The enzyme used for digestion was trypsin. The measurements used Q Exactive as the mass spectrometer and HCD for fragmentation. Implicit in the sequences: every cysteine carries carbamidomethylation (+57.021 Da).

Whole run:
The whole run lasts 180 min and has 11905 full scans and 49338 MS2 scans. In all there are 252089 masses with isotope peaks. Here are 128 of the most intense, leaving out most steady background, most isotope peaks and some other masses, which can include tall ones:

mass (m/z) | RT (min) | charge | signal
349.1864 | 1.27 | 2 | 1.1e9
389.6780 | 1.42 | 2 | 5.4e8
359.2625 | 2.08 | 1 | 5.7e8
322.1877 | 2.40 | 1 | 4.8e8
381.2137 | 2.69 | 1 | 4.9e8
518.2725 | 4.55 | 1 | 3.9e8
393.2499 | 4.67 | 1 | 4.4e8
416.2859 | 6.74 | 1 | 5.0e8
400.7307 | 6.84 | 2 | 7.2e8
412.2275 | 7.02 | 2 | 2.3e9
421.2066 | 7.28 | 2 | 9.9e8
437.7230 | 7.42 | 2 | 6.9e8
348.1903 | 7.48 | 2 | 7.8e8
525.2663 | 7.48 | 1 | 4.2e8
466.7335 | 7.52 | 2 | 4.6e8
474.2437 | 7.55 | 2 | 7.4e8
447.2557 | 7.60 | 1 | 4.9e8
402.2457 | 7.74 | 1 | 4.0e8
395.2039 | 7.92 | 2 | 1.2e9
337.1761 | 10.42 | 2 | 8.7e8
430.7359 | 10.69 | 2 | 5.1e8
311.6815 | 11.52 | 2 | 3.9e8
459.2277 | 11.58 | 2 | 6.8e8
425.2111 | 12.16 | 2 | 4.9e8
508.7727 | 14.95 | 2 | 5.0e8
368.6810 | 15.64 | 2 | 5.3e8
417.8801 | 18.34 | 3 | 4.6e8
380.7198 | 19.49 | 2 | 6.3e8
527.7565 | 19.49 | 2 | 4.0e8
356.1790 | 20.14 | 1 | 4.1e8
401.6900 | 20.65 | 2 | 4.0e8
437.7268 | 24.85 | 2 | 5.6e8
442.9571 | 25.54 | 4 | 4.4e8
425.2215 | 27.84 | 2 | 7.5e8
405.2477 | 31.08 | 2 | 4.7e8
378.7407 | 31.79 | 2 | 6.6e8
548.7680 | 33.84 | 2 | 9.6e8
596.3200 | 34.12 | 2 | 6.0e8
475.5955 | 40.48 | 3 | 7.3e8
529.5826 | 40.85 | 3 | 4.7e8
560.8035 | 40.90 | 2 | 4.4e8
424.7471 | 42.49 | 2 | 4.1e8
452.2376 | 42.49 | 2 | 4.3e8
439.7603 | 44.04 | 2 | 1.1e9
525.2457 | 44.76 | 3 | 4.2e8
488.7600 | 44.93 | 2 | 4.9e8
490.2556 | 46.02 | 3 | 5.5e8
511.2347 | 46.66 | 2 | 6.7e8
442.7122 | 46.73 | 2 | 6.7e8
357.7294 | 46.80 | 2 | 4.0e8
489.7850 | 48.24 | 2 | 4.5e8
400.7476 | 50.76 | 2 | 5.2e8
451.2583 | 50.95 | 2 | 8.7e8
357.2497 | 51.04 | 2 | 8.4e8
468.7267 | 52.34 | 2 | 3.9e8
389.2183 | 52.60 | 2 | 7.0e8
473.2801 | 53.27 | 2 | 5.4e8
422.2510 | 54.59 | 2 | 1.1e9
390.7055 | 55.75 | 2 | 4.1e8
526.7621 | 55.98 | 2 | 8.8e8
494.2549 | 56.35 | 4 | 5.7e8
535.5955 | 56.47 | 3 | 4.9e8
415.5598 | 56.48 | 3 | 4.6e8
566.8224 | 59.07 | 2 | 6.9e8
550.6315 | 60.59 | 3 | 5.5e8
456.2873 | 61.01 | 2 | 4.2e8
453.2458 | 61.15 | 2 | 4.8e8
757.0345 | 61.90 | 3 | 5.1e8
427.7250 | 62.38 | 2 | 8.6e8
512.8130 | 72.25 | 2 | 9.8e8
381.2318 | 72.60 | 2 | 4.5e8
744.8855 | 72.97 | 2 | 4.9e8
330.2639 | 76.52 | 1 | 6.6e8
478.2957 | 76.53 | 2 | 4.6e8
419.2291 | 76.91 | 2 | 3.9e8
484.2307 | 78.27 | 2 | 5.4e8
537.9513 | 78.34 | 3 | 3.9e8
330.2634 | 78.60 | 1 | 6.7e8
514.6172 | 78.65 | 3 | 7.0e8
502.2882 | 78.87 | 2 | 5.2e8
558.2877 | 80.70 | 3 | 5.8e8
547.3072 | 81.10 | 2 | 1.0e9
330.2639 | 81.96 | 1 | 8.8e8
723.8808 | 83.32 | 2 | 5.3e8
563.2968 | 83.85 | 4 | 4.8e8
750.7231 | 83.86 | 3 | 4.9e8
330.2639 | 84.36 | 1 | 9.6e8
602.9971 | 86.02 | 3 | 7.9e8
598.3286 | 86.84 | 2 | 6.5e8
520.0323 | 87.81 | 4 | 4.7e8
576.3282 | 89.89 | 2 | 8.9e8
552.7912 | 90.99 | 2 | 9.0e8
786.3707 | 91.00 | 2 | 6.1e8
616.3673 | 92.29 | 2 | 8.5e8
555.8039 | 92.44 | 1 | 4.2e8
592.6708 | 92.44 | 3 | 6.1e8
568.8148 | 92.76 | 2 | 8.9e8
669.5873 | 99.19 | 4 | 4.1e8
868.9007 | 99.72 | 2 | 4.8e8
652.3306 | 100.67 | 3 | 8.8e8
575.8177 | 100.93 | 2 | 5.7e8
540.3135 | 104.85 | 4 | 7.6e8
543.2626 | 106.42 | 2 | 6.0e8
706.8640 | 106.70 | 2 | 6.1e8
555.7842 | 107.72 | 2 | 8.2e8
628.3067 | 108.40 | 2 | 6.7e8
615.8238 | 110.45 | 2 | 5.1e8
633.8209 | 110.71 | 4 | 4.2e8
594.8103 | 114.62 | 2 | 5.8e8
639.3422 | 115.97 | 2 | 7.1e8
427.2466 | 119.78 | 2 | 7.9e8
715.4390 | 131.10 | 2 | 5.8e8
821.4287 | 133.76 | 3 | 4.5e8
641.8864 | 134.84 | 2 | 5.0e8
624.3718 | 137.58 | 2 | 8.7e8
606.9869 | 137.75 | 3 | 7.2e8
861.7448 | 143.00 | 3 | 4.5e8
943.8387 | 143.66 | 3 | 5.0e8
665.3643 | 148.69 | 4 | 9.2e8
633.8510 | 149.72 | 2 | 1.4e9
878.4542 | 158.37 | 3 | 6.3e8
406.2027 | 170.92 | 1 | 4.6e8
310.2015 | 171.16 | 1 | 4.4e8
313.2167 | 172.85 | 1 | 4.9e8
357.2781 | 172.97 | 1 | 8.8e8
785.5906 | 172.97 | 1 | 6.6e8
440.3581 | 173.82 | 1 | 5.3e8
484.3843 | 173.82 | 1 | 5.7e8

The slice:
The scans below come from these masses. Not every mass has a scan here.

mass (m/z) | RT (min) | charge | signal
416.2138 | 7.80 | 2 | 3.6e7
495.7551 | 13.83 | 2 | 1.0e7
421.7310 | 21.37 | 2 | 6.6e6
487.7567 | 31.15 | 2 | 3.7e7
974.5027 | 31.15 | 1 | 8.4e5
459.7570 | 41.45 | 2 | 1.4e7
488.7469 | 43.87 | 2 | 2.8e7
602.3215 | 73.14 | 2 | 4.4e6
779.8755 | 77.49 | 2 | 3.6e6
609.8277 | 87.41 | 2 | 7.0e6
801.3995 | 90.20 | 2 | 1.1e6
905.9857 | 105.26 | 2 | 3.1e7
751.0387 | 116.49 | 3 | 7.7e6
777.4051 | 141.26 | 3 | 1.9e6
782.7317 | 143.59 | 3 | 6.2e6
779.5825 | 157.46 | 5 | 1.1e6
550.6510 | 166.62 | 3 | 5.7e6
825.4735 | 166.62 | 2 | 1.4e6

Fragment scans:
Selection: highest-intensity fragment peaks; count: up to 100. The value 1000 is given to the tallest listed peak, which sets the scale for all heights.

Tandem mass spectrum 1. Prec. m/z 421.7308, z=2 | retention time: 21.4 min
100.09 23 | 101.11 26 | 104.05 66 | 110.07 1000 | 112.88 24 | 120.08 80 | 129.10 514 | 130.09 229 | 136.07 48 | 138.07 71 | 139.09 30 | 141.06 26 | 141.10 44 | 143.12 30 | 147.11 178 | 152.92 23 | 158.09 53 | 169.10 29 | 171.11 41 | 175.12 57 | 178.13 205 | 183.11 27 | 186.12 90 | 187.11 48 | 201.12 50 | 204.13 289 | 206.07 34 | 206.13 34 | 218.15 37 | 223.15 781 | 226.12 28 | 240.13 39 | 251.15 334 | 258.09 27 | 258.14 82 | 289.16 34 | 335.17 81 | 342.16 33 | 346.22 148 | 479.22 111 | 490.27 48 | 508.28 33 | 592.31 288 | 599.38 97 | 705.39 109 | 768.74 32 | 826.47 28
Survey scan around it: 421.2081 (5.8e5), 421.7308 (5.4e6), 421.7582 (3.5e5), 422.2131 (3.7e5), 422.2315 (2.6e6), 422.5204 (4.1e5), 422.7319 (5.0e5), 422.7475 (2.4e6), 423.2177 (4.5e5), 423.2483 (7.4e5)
Best match: HLIM[+15.9949]NAK
P(correct): 0.90
Close rivals: -
What each peak is:
147.11,y1+
218.15,y2+
479.22,y4+
592.31,y5+
705.39,y6+
251.15,b2+
129.10,y1-H2O+
130.09,y1-NH3+
201.12,y2-NH3+
346.22,b3-H2O+
223.15,a2+
101.11,imm(K)
104.05,imm(M)
110.07,imm(H)

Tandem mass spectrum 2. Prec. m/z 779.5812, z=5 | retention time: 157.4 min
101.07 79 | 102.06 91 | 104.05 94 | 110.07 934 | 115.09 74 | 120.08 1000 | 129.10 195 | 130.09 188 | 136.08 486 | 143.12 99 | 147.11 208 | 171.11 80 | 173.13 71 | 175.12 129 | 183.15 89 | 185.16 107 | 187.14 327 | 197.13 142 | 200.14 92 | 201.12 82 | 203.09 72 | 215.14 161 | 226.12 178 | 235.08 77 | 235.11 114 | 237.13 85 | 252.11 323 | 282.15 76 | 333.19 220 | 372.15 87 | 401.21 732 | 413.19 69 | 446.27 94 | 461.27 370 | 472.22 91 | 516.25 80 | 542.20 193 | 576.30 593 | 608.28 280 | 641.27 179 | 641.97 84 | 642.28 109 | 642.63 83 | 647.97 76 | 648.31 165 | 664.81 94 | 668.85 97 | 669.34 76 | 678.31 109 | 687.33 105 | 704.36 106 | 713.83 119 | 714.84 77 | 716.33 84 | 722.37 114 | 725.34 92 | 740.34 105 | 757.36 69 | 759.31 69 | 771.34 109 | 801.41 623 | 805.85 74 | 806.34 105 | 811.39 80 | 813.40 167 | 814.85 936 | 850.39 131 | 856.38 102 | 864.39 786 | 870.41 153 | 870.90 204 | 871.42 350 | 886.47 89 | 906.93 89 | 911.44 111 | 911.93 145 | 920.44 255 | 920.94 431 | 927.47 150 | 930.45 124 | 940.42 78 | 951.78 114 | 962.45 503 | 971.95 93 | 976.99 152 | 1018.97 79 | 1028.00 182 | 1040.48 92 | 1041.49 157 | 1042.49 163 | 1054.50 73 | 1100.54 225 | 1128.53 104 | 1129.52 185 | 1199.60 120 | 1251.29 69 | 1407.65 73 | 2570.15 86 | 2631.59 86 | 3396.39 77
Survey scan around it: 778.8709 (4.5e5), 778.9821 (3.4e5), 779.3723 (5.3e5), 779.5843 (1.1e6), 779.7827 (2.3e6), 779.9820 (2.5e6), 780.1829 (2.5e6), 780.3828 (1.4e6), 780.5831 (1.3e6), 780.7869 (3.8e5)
Best match: HNEQVYVFSNHASDVITLVDSMAHVGIEPQDGGSLK
P(correct): 0.99
Close rivals: -
What each peak is:
147.11,y1+
461.27,y5+
576.30,y6+
704.36,y7+
801.41,y8+
401.21,y8++
930.45,y9+
1100.54,y11+
668.85,y13++
813.40,y16++
870.90,y17++
920.44,y18++
976.99,y19++
252.11,b2+
608.28,b5+
771.34,b6+
870.41,b7+
678.31,b11++
713.83,b12++
814.85,b14++
864.39,b15++
920.94,b16++
647.97,b17+++
1028.00,b18++
129.10,y1-H2O+
130.09,y1-NH3+
687.33,y7-NH3+
911.44,y18-H2O++
235.08,b2-NH3+
805.85,b14-H2O++
806.34,b14-NH3++
911.93,b16-H2O++
962.45,b17-H2O++
143.12,internal GI-CO
171.11,internal GI
173.13,internal SL-CO
187.14,internal IT-CO
197.13,internal IT-H2O
201.12,internal SL
203.09,internal MA
215.14,internal IT
226.12,internal PQ
235.11,internal FS
237.13,internal HV
372.15,internal NEQ
101.07,imm(Q)
102.06,imm(E)
104.05,imm(M)
110.07,imm(H)
120.08,imm(F)
136.08,imm(Y)
648.31,b17+++ iso1

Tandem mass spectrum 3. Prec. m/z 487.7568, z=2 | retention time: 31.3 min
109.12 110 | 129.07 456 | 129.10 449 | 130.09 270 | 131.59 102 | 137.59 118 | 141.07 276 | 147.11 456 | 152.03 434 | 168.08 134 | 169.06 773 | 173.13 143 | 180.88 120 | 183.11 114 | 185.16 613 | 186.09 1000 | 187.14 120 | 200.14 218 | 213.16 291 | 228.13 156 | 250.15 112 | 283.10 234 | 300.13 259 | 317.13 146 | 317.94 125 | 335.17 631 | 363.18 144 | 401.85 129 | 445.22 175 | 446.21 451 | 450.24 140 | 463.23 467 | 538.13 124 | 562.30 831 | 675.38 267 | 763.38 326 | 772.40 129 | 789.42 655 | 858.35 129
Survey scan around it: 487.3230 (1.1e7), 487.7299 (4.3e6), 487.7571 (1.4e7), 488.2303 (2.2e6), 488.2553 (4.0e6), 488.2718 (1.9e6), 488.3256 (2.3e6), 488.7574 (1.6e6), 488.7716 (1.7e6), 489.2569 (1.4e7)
Best match: GQNLVQGMK
P(correct): 0.99
Close rivals: -
What each peak is:
147.11,y1+
335.17,y3+
463.23,y4+
562.30,y5+
675.38,y6+
789.42,y7+
186.09,b2+
300.13,b3+
129.10,y1-H2O+
130.09,y1-NH3+
445.22,y4-H2O+
446.21,y4-NH3+
772.40,y7-NH3+
168.08,b2-H2O+
169.06,b2-NH3+
283.10,b3-NH3+
185.16,internal LV-CO
200.14,internal NL-CO
213.16,internal LV
228.13,internal NL
317.13,internal QGM

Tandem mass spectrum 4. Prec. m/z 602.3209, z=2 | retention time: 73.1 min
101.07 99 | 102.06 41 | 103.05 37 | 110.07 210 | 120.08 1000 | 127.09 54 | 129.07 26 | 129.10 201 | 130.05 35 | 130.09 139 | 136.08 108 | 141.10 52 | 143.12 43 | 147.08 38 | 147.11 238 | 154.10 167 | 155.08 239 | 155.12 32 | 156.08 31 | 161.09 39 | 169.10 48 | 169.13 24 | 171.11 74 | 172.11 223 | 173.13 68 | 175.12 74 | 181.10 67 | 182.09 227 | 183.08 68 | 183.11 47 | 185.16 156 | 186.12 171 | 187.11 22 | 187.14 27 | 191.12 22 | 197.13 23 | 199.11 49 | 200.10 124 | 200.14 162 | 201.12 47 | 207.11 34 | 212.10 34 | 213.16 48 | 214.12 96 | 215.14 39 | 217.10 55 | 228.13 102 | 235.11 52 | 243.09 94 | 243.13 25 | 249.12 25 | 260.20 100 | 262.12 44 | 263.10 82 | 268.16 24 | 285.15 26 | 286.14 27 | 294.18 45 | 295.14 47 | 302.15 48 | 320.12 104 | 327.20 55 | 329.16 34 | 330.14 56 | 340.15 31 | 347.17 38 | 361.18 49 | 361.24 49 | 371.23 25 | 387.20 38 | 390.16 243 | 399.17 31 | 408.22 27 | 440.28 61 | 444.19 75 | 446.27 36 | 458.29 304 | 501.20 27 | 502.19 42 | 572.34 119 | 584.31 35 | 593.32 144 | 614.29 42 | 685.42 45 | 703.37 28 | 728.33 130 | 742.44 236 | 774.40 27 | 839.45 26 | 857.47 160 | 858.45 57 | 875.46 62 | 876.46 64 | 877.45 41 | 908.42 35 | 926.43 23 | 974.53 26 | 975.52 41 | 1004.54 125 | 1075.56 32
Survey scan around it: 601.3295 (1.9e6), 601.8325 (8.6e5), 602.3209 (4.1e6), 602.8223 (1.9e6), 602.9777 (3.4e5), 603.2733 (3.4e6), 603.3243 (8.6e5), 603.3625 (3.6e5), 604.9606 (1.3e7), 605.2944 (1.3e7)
Best match: QAFDGLNPTIK
P(correct): 0.99
Close rivals: -
What each peak is:
147.11,y1+
260.20,y2+
361.24,y3+
458.29,y4+
572.34,y5+
685.42,y6+
742.44,y7+
857.47,y8+
1004.54,y9+
200.10,b2+
347.17,b3+
129.10,y1-H2O+
130.09,y1-NH3+
440.28,y4-H2O+
182.09,b2-H2O+
183.08,b2-NH3+
329.16,b3-H2O+
330.14,b3-NH3+
444.19,b4-H2O+
501.20,b5-H2O+
502.19,b5-NH3+
614.29,b6-H2O+
728.33,b7-H2O+
926.43,b9-H2O+
101.07,a1+
172.11,a2+
593.32,precursor-H2O++
143.12,internal GL-CO
171.11,internal GL
181.10,internal PT-H2O
187.14,internal TI-CO
197.13,internal TI-H2O
199.11,internal PT
200.14,internal LN-CO
212.10,internal NP
215.14,internal TI
228.13,internal LN
235.11,internal FD-CO
263.10,internal FD
285.15,internal GLN
286.14,internal DGL
320.12,internal FDG
120.08,imm(F)

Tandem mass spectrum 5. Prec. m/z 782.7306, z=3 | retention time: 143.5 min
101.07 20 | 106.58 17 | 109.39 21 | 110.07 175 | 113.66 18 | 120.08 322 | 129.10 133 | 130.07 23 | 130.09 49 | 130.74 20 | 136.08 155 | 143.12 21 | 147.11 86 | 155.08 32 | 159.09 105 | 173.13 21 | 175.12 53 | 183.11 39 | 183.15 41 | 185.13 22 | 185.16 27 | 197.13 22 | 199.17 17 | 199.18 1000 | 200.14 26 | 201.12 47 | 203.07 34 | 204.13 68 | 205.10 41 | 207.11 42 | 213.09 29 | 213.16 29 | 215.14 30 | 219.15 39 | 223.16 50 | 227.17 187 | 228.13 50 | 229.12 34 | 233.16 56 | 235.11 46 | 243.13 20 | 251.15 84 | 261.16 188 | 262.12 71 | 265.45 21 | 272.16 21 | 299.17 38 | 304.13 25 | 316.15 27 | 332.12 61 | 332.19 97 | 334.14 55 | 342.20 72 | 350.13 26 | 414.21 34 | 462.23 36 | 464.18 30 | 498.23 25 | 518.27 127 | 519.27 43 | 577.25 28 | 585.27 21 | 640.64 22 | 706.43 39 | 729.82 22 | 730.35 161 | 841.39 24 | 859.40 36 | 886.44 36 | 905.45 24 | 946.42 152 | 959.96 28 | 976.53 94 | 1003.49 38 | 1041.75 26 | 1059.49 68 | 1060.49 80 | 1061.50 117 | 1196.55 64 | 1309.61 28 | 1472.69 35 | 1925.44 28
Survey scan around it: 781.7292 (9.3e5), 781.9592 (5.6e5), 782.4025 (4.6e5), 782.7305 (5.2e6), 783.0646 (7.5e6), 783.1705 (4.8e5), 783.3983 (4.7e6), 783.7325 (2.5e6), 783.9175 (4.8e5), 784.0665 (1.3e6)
Best match: LIDSFNLAYLHISEPDWAGGK
P(correct): 0.99
Close rivals: -
What each peak is:
147.11,y1+
204.13,y2+
261.16,y3+
332.19,y4+
518.27,y5+
730.35,y7+
859.40,y8+
946.42,y9+
1059.49,y10+
1196.55,y11+
1472.69,y13+
1060.49,y19++
227.17,b2+
342.20,b3+
129.10,y1-H2O+
130.09,y1-NH3+
841.39,y8-H2O+
199.18,a2+
173.13,internal IS-CO
183.11,internal IS-H2O
185.13,internal LA
200.14,internal NL-CO
201.12,internal IS
203.07,internal DS
207.11,internal SF-CO
213.09,internal PD
223.16,internal LH-CO
228.13,internal NL
229.12,internal ID
235.11,internal SF
251.15,internal LH
262.12,internal FN
299.17,internal NLA
316.15,internal IDS
332.12,internal DSF-H2O
350.13,internal DSF
414.21,internal YLH
462.23,internal SFNL
464.18,internal DSFN
110.07,imm(H)
120.08,imm(F)
136.08,imm(Y)
159.09,imm(W)

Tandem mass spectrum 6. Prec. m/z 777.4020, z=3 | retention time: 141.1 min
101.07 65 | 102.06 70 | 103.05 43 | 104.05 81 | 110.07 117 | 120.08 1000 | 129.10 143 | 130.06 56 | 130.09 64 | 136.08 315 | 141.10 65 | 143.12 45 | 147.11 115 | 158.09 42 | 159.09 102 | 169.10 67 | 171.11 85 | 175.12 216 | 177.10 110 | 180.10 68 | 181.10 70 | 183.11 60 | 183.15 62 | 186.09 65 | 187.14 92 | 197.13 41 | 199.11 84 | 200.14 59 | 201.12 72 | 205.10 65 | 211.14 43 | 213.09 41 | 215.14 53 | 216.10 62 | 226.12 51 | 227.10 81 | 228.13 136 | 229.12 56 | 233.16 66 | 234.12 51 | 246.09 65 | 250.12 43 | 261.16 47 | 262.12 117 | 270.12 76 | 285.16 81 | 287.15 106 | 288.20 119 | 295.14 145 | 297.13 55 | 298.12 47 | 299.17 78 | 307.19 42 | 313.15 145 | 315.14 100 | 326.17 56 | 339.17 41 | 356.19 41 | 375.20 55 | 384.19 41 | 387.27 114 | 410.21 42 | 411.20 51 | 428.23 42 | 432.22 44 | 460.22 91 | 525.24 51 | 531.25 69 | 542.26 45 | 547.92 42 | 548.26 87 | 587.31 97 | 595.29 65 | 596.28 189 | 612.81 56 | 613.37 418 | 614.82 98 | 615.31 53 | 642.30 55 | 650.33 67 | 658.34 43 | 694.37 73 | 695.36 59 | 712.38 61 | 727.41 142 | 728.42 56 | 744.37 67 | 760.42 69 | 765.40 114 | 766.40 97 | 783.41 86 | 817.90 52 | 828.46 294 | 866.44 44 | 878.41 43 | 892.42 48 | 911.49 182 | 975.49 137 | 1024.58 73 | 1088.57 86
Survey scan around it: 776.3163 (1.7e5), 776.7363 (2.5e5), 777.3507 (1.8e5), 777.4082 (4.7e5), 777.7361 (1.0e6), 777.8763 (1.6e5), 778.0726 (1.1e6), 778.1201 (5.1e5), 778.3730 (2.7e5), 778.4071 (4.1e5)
Best match: QWINAVAPTNFLM[+15.9949]TNPEVLR
P(correct): 0.99
Close rivals: -
What each peak is:
175.12,y1+
288.20,y2+
387.27,y3+
613.37,y5+
307.19,y5++
727.41,y6+
828.46,y7+
975.49,y8+
1088.57,y9+
315.14,b2+
428.23,b3+
712.38,b6+
783.41,b7+
158.09,y1-NH3+
911.49,y8-CH4SO+
1024.58,y9-CH4SO+
297.13,b2-H2O+
298.12,b2-NH3+
410.21,b3-H2O+
411.20,b3-NH3+
525.24,b4-NH3+
595.29,b5-H2O+
694.37,b6-H2O+
765.40,b7-H2O+
101.07,a1+
287.15,a2+
141.10,internal AP-CO
143.12,internal AV-CO
169.10,internal AP
171.11,internal AV
181.10,internal PT-H2O
186.09,internal NA
199.11,internal PT
200.14,internal IN-CO
201.12,internal EV-CO
216.10,internal TN
227.10,internal PE
228.13,internal IN
229.12,internal EV
233.16,internal FL-CO
234.12,internal NF-CO
261.16,internal FL
262.12,internal NF
285.16,internal NAV
295.14,internal PTN-H2O
299.17,internal INA
313.15,internal PTN
326.17,internal PEV
356.19,internal NAVA
375.20,internal NFL
384.19,internal APTN
460.22,internal PTNF
102.06,imm(E)
104.05,imm(M)
120.08,imm(F)
159.09,imm(W)

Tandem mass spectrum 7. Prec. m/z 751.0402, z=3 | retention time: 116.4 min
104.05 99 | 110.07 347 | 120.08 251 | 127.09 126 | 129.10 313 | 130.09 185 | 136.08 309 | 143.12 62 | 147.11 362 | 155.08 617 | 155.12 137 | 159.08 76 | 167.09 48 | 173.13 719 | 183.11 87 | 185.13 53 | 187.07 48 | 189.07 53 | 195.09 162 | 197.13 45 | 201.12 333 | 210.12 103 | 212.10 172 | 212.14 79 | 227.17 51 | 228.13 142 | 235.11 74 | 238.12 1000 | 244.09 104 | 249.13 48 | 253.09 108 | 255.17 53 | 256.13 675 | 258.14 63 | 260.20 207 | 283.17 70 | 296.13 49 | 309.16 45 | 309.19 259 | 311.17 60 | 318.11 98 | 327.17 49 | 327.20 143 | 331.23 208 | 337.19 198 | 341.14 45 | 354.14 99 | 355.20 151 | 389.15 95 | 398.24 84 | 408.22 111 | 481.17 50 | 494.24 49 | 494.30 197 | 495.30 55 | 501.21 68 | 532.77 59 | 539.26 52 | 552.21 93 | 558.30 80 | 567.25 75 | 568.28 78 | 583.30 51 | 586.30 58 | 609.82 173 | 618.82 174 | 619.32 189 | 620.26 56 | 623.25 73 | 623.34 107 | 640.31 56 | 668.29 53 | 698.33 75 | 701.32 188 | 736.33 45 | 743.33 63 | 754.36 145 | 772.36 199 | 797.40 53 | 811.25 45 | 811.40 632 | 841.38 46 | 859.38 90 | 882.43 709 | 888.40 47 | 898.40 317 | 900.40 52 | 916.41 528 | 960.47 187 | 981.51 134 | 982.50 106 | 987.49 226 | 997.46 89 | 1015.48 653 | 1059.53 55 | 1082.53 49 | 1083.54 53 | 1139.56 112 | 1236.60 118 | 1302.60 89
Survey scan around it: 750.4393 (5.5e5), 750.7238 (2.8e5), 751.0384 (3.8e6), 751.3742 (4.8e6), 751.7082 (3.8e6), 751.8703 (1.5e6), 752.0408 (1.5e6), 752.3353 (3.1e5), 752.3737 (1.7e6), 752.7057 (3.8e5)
Best match: SLFTHDASGVPGTVAGMEYALK
P(correct): 0.99
Close rivals: -
What each peak is:
147.11,y1+
260.20,y2+
331.23,y3+
623.34,y5+
811.40,y7+
882.43,y8+
981.51,y9+
1139.56,y11+
618.82,y12++
1082.53,y21++
201.12,b2+
586.30,b5+
701.32,b6+
772.36,b7+
859.38,b8+
916.41,b9+
1015.48,b10+
129.10,y1-H2O+
130.09,y1-NH3+
532.77,y10-H2O++
183.11,b2-H2O+
568.28,b5-H2O+
841.38,b8-H2O+
898.40,b9-H2O+
997.46,b10-H2O+
173.13,a2+
558.30,a5+
987.49,a10+
127.09,internal PG-CO
155.08,internal PG
159.08,internal AS
185.13,internal AL
187.07,internal DA
189.07,internal GM
197.13,internal VP
228.13,internal VAG
235.11,internal YA
238.12,internal PGT-H2O
253.09,internal HD
256.13,internal PGT
258.14,internal GTV
311.17,internal GVPG
318.11,internal GME
354.14,internal THD
355.20,internal VPGT
389.15,internal AGME
481.17,internal GMEY
501.21,internal FTHD
104.05,imm(M)
110.07,imm(H)
120.08,imm(F)
136.08,imm(Y)
619.32,y12++ iso1

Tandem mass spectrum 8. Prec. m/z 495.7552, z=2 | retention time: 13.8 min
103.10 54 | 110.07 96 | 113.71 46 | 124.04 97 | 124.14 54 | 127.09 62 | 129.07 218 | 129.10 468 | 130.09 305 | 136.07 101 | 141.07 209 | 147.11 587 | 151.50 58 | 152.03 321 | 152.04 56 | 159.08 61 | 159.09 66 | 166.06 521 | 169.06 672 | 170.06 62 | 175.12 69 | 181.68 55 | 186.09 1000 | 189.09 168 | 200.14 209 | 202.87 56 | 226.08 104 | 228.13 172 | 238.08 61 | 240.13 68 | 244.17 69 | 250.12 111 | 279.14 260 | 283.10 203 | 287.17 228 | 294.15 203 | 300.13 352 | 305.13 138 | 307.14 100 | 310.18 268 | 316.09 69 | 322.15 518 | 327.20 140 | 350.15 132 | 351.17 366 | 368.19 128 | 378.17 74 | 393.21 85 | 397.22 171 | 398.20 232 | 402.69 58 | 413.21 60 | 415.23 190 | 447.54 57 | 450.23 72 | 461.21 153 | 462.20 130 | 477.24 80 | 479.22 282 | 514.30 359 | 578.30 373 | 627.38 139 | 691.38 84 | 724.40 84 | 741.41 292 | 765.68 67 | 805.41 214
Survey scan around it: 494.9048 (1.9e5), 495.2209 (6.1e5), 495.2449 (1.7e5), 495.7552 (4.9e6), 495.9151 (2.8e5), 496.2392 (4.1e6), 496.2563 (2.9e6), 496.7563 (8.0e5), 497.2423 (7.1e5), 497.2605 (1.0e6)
Against scan 3, this peptide measures about 16.00 Da heavier. Shared peaks include that scan's b2+, b3+ and y1+. Moved by the same mass: that scan's y3+ to 351.17, y4+ to 479.22, y5+ to 578.30, y6+ to 691.38, y7+ to 805.41.
Best match: GQNLVQGM[+15.9949]K
P(correct): 0.99
Close rivals: -
What each peak is:
147.11,y1+
294.15,y2+
351.17,y3+
479.22,y4+
578.30,y5+
691.38,y6+
805.41,y7+
186.09,b2+
300.13,b3+
413.21,b4+
129.10,y1-H2O+
130.09,y1-NH3+
287.17,y3-CH4SO+
415.23,y4-CH4SO+
461.21,y4-H2O+
462.20,y4-NH3+
514.30,y5-CH4SO+
627.38,y6-CH4SO+
169.06,b2-NH3+
283.10,b3-NH3+
327.20,internal NLV
170.06,b2-NH3+ iso1

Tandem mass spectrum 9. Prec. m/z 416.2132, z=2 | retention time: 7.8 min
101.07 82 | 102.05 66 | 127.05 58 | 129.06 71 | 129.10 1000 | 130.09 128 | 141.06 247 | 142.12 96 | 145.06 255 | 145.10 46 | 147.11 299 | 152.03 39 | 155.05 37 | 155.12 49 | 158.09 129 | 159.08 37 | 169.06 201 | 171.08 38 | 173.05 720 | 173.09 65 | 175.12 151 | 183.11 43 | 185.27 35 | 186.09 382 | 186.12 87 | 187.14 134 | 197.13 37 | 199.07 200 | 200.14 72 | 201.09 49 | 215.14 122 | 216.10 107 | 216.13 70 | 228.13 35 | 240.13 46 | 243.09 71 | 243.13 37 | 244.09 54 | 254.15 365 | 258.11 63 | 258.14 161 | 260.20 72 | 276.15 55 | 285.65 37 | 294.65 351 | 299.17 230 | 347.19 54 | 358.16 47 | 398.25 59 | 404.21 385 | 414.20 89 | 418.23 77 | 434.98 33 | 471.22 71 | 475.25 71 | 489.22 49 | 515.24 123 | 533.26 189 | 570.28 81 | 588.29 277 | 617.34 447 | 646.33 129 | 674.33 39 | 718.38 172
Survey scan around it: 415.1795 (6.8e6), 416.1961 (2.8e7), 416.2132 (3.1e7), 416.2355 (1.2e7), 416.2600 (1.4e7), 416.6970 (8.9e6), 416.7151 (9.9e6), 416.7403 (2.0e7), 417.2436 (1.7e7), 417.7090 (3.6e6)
Best match: ANIEGAEK
P(correct): 0.95
Close rivals: -
What each peak is:
147.11,y1+
276.15,y2+
347.19,y3+
404.21,y4+
533.26,y5+
646.33,y6+
186.09,b2+
299.17,b3+
129.10,y1-H2O+
130.09,y1-NH3+
258.14,y2-H2O+
515.24,y5-H2O+
169.06,b2-NH3+
158.09,a2+
258.11,internal EGA
414.20,internal NIEG
102.05,imm(E)

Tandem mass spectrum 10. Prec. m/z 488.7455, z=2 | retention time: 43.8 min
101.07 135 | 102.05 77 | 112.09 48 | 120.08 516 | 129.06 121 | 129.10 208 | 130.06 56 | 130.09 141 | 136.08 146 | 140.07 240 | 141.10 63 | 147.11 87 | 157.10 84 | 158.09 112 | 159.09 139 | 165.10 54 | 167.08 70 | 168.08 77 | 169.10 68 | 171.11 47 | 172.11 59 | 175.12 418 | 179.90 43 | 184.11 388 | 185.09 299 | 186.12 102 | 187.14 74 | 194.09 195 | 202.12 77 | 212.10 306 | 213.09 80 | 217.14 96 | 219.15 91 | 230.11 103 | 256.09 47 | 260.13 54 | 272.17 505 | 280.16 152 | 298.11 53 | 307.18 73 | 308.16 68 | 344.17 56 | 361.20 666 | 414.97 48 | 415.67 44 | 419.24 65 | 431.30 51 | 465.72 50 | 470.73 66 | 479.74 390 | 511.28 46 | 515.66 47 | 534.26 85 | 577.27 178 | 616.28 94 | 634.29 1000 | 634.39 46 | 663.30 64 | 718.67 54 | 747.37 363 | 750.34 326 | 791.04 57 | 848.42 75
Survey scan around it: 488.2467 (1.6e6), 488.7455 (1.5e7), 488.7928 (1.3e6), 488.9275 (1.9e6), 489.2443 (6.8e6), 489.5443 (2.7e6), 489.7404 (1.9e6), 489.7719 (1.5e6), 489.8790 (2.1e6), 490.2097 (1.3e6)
Best match: QTLGSEWR
P(correct): 0.99
Close rivals: -
What each peak is:
175.12,y1+
361.20,y2+
577.27,y4+
634.29,y5+
747.37,y6+
848.42,y7+
230.11,b2+
616.28,b6+
158.09,y1-NH3+
344.17,y2-NH3+
212.10,b2-H2O+
213.09,b2-NH3+
101.07,a1+
202.12,a2+
479.74,precursor-H2O++
171.11,internal LG
102.05,imm(E)
112.09,imm(R-NH3)
159.09,imm(W)

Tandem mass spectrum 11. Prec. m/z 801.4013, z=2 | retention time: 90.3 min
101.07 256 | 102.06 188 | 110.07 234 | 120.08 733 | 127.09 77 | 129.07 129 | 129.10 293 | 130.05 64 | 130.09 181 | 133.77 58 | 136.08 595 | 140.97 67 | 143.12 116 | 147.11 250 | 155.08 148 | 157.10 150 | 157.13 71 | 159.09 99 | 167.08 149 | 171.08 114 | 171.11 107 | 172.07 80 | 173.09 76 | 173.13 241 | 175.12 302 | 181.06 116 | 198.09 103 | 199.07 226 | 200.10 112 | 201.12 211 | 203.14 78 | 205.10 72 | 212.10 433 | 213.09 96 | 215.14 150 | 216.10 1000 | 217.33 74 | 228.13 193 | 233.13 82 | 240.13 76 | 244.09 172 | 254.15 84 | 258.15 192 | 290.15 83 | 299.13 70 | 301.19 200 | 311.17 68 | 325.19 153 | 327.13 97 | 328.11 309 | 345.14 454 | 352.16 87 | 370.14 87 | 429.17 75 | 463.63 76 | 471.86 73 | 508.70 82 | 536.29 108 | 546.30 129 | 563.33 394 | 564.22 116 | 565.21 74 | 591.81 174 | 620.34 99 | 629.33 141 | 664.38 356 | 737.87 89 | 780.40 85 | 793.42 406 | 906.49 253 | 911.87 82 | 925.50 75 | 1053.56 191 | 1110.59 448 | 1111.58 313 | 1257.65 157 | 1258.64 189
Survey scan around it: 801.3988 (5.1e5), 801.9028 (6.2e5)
Best match: TNEFGFLETPYRK
P(correct): 0.99
Close rivals: -
What each peak is:
147.11,y1+
563.33,y4+
664.38,y5+
793.42,y6+
906.49,y7+
1053.56,y8+
1110.59,y9+
1257.65,y10+
629.33,y10++
216.10,b2+
345.14,b3+
129.10,y1-H2O+
130.09,y1-NH3+
546.30,y4-NH3+
620.34,y10-H2O++
198.09,b2-H2O+
199.07,b2-NH3+
327.13,b3-H2O+
328.11,b3-NH3+
205.10,internal FG
244.09,internal NE
352.16,internal FGF
102.06,imm(E)
120.08,imm(F)
136.08,imm(Y)

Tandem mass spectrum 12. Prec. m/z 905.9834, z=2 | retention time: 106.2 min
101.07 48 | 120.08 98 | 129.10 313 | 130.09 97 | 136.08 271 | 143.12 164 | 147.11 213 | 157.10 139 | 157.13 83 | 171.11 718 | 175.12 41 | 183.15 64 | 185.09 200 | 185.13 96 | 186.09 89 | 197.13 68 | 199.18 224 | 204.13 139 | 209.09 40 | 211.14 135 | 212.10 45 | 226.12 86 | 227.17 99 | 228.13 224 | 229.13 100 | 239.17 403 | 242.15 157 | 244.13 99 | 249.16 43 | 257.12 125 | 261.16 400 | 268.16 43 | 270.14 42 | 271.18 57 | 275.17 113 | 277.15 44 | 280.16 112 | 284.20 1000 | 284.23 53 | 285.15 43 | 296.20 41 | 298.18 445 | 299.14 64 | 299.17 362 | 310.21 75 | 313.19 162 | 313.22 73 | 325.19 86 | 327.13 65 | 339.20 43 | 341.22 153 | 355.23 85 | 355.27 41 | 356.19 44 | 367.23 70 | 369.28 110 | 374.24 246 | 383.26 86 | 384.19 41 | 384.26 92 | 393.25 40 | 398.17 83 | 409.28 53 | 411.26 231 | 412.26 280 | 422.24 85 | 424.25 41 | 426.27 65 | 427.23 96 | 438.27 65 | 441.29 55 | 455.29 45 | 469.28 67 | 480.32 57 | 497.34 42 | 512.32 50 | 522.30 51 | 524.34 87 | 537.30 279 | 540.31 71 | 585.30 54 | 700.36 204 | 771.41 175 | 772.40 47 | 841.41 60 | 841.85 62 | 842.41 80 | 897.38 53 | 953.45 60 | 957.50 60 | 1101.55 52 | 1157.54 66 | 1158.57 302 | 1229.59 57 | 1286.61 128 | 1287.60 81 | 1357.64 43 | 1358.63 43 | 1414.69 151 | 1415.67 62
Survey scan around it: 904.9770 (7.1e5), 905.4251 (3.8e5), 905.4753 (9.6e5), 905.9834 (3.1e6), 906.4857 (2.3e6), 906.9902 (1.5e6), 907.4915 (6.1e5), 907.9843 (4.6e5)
Best match: unassigned

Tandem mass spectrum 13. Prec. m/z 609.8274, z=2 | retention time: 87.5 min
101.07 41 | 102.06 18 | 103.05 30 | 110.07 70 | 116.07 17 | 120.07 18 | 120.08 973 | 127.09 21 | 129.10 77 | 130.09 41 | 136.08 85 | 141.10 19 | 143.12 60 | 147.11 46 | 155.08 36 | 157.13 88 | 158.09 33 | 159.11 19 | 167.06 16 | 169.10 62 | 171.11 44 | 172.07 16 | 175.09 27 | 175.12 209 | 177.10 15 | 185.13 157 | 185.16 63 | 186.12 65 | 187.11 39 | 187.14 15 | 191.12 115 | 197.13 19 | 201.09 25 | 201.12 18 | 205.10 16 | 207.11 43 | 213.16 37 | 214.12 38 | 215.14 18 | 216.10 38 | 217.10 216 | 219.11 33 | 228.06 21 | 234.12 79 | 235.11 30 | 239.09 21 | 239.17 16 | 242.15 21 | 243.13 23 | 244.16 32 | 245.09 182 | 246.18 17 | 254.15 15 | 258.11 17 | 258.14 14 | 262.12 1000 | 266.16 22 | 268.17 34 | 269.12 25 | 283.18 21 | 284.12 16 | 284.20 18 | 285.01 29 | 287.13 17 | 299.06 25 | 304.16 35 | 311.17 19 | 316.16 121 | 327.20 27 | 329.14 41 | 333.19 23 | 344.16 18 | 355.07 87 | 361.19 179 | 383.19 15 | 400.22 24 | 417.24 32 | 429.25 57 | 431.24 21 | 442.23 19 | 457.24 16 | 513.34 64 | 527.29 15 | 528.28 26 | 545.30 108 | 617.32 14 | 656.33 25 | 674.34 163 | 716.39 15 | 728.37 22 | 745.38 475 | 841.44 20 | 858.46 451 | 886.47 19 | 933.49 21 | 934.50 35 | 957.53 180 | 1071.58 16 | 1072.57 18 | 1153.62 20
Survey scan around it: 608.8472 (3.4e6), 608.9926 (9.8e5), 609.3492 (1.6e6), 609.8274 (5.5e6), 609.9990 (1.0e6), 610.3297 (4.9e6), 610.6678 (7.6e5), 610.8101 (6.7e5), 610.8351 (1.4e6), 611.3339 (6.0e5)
Best match: FNVLAEQLER
P(correct): 0.99
Close rivals: -
What each peak is:
175.12,y1+
304.16,y2+
417.24,y3+
745.38,y6+
858.46,y7+
957.53,y8+
1071.58,y9+
262.12,b2+
361.19,b3+
545.30,b5+
674.34,b6+
158.09,y1-NH3+
287.13,y2-NH3+
400.22,y3-NH3+
841.44,y7-NH3+
245.09,b2-NH3+
344.16,b3-NH3+
527.29,b5-H2O+
528.28,b5-NH3+
656.33,b6-H2O+
234.12,a2+
333.19,a3+
157.13,internal LA-CO
185.13,internal LA
185.16,internal VL-CO
186.12,internal NV-CO
201.09,internal AE
213.16,internal VL
214.12,internal NV
215.14,internal LE-CO
242.15,internal QL
243.13,internal LE
258.11,internal EQ
284.20,internal VLA
327.20,internal NVL
329.14,internal AEQ
442.23,internal LAEQ
101.07,imm(Q)
102.06,imm(E)
120.08,imm(F)

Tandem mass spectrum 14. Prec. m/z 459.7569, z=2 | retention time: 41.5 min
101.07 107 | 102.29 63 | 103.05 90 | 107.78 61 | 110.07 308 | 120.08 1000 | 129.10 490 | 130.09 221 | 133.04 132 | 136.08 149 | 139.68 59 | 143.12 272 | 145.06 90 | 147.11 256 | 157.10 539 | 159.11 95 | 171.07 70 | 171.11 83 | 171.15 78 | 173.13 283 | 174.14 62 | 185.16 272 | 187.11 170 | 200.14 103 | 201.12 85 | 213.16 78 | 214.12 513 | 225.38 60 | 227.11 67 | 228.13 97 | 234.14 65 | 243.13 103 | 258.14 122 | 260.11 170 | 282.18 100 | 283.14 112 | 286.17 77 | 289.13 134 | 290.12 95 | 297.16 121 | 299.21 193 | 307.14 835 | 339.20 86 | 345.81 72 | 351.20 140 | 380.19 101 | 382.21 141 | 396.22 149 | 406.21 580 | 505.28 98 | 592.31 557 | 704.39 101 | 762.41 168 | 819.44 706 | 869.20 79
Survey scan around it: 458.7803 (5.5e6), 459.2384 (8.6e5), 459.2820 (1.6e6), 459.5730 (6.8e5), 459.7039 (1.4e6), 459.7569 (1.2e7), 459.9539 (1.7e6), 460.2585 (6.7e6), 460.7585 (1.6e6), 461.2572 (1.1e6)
Best match: VGGLSVVCK
P(correct): 0.99
Close rivals: -
What each peak is:
147.11,y1+
307.14,y2+
406.21,y3+
505.28,y4+
592.31,y5+
819.44,y8+
157.10,b2+
214.12,b3+
130.09,y1-NH3+
289.13,y2-H2O+
290.12,y2-NH3+
396.22,b5-H2O+
129.10,a2+
143.12,internal GL-CO
159.11,internal SV-CO
171.11,internal GL
173.13,internal LS-CO
187.11,internal SV
201.12,internal LS
228.13,internal GGL
258.14,internal GLS
260.11,internal VC
286.17,internal SVV
133.04,imm(C(cam))

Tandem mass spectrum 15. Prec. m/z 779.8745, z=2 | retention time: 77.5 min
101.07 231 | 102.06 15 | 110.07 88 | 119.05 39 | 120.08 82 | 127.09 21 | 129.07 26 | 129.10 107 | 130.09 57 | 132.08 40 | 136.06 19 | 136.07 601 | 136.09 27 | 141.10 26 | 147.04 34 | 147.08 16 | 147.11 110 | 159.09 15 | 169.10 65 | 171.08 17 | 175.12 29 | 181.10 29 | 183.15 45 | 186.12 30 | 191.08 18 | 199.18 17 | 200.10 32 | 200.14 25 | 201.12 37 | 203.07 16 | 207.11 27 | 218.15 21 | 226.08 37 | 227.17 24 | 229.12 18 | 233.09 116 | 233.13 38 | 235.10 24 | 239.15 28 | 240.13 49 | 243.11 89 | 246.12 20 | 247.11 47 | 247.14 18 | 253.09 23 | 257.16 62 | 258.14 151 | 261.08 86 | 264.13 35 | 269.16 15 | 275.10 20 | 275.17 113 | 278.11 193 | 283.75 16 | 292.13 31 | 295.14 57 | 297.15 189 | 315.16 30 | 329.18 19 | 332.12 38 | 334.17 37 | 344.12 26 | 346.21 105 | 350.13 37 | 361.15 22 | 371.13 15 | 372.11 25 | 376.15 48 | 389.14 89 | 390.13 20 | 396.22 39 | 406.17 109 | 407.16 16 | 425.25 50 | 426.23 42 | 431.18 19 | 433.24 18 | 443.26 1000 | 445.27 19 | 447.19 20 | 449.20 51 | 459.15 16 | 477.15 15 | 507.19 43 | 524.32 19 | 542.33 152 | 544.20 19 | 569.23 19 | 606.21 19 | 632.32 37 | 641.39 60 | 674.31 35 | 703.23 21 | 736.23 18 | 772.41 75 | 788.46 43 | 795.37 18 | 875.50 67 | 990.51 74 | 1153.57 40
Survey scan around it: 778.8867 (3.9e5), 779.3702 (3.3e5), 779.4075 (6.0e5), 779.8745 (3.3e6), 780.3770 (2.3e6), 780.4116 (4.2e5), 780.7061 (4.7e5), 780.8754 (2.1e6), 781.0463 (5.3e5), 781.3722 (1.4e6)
Best match: YNQYDSFVVPAQK
P(correct): 0.99
Close rivals: -
What each peak is:
147.11,y1+
275.17,y2+
346.21,y3+
443.26,y4+
542.33,y5+
641.39,y6+
788.46,y7+
875.50,y8+
990.51,y9+
1153.57,y10+
278.11,b2+
406.17,b3+
569.23,b4+
129.10,y1-H2O+
130.09,y1-NH3+
257.16,y2-H2O+
258.14,y2-NH3+
329.18,y3-NH3+
425.25,y4-H2O+
426.23,y4-NH3+
632.32,y11-H2O++
261.08,b2-NH3+
389.14,b3-NH3+
141.10,internal PA-CO
169.10,internal PA
200.10,internal AQ
203.07,internal DS
207.11,internal SF-CO
235.10,internal SF
243.11,internal NQ
247.14,internal FV
264.13,internal QY-CO
292.13,internal QY
297.15,internal PAQ
332.12,internal DSF-H2O
334.17,internal SFV
350.13,internal DSF
396.22,internal VPAQ
433.24,internal SFVV
449.20,internal DSFV
101.07,imm(Q)
120.08,imm(F)
136.07,imm(Y)

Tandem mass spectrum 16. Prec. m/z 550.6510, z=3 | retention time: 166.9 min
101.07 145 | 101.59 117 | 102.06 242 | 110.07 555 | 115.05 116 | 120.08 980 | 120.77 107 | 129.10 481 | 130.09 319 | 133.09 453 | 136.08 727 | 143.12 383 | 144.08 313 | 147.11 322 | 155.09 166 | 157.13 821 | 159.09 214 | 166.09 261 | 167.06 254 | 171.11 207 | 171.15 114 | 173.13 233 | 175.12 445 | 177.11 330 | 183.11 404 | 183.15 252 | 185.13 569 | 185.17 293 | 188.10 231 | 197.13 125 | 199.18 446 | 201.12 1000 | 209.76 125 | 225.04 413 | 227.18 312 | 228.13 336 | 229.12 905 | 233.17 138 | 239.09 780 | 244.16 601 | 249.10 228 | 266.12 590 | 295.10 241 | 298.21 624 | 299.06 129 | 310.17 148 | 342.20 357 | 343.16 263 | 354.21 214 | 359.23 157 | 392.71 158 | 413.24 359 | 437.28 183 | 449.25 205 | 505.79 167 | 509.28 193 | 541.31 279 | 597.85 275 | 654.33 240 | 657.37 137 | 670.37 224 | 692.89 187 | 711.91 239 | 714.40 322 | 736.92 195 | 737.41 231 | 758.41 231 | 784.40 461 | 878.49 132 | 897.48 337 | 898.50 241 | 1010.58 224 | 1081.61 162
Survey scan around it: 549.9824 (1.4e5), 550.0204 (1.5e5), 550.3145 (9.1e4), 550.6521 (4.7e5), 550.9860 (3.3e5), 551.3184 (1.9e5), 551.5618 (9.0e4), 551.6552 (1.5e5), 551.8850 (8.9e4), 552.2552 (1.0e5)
Best match: GGLDLLALLFQHQPK
P(correct): 0.99
Close rivals: -
What each peak is:
147.11,y1+
244.16,y2+
509.28,y4+
784.40,y6+
392.71,y6++
897.48,y7+
449.25,y7++
1010.58,y8+
505.79,y8++
1081.61,y9+
541.31,y9++
597.85,y10++
711.91,y12++
115.05,b2+
228.13,b3+
343.16,b4+
129.10,y1-H2O+
130.09,y1-NH3+
354.21,y3-H2O+
298.21,internal LLA
342.20,internal LDL
413.24,internal DLLA
101.07,imm(Q)
110.07,imm(H)
120.08,imm(F)

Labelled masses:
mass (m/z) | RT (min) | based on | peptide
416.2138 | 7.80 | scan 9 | ANIEGAEK
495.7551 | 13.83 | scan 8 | GQNLVQGM[+15.9949]K
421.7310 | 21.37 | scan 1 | HLIM[+15.9949]NAK
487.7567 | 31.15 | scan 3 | GQNLVQGMK
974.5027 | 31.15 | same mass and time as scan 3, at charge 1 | GQNLVQGMK
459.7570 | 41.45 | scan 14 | VGGLSVVCK
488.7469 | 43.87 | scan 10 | QTLGSEWR
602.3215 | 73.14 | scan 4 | QAFDGLNPTIK
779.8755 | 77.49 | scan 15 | YNQYDSFVVPAQK
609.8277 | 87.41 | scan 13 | FNVLAEQLER
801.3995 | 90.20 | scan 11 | TNEFGFLETPYRK
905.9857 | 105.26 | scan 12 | unknown
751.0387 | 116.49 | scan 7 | SLFTHDASGVPGTVAGMEYALK
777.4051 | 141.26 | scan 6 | QWINAVAPTNFLM[+15.9949]TNPEVLR
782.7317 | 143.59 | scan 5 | LIDSFNLAYLHISEPDWAGGK
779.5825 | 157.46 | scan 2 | HNEQVYVFSNHASDVITLVDSMAHVGIEPQDGGSLK
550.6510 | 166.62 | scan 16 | GGLDLLALLFQHQPK
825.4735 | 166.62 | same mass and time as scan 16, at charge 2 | GGLDLLALLFQHQPK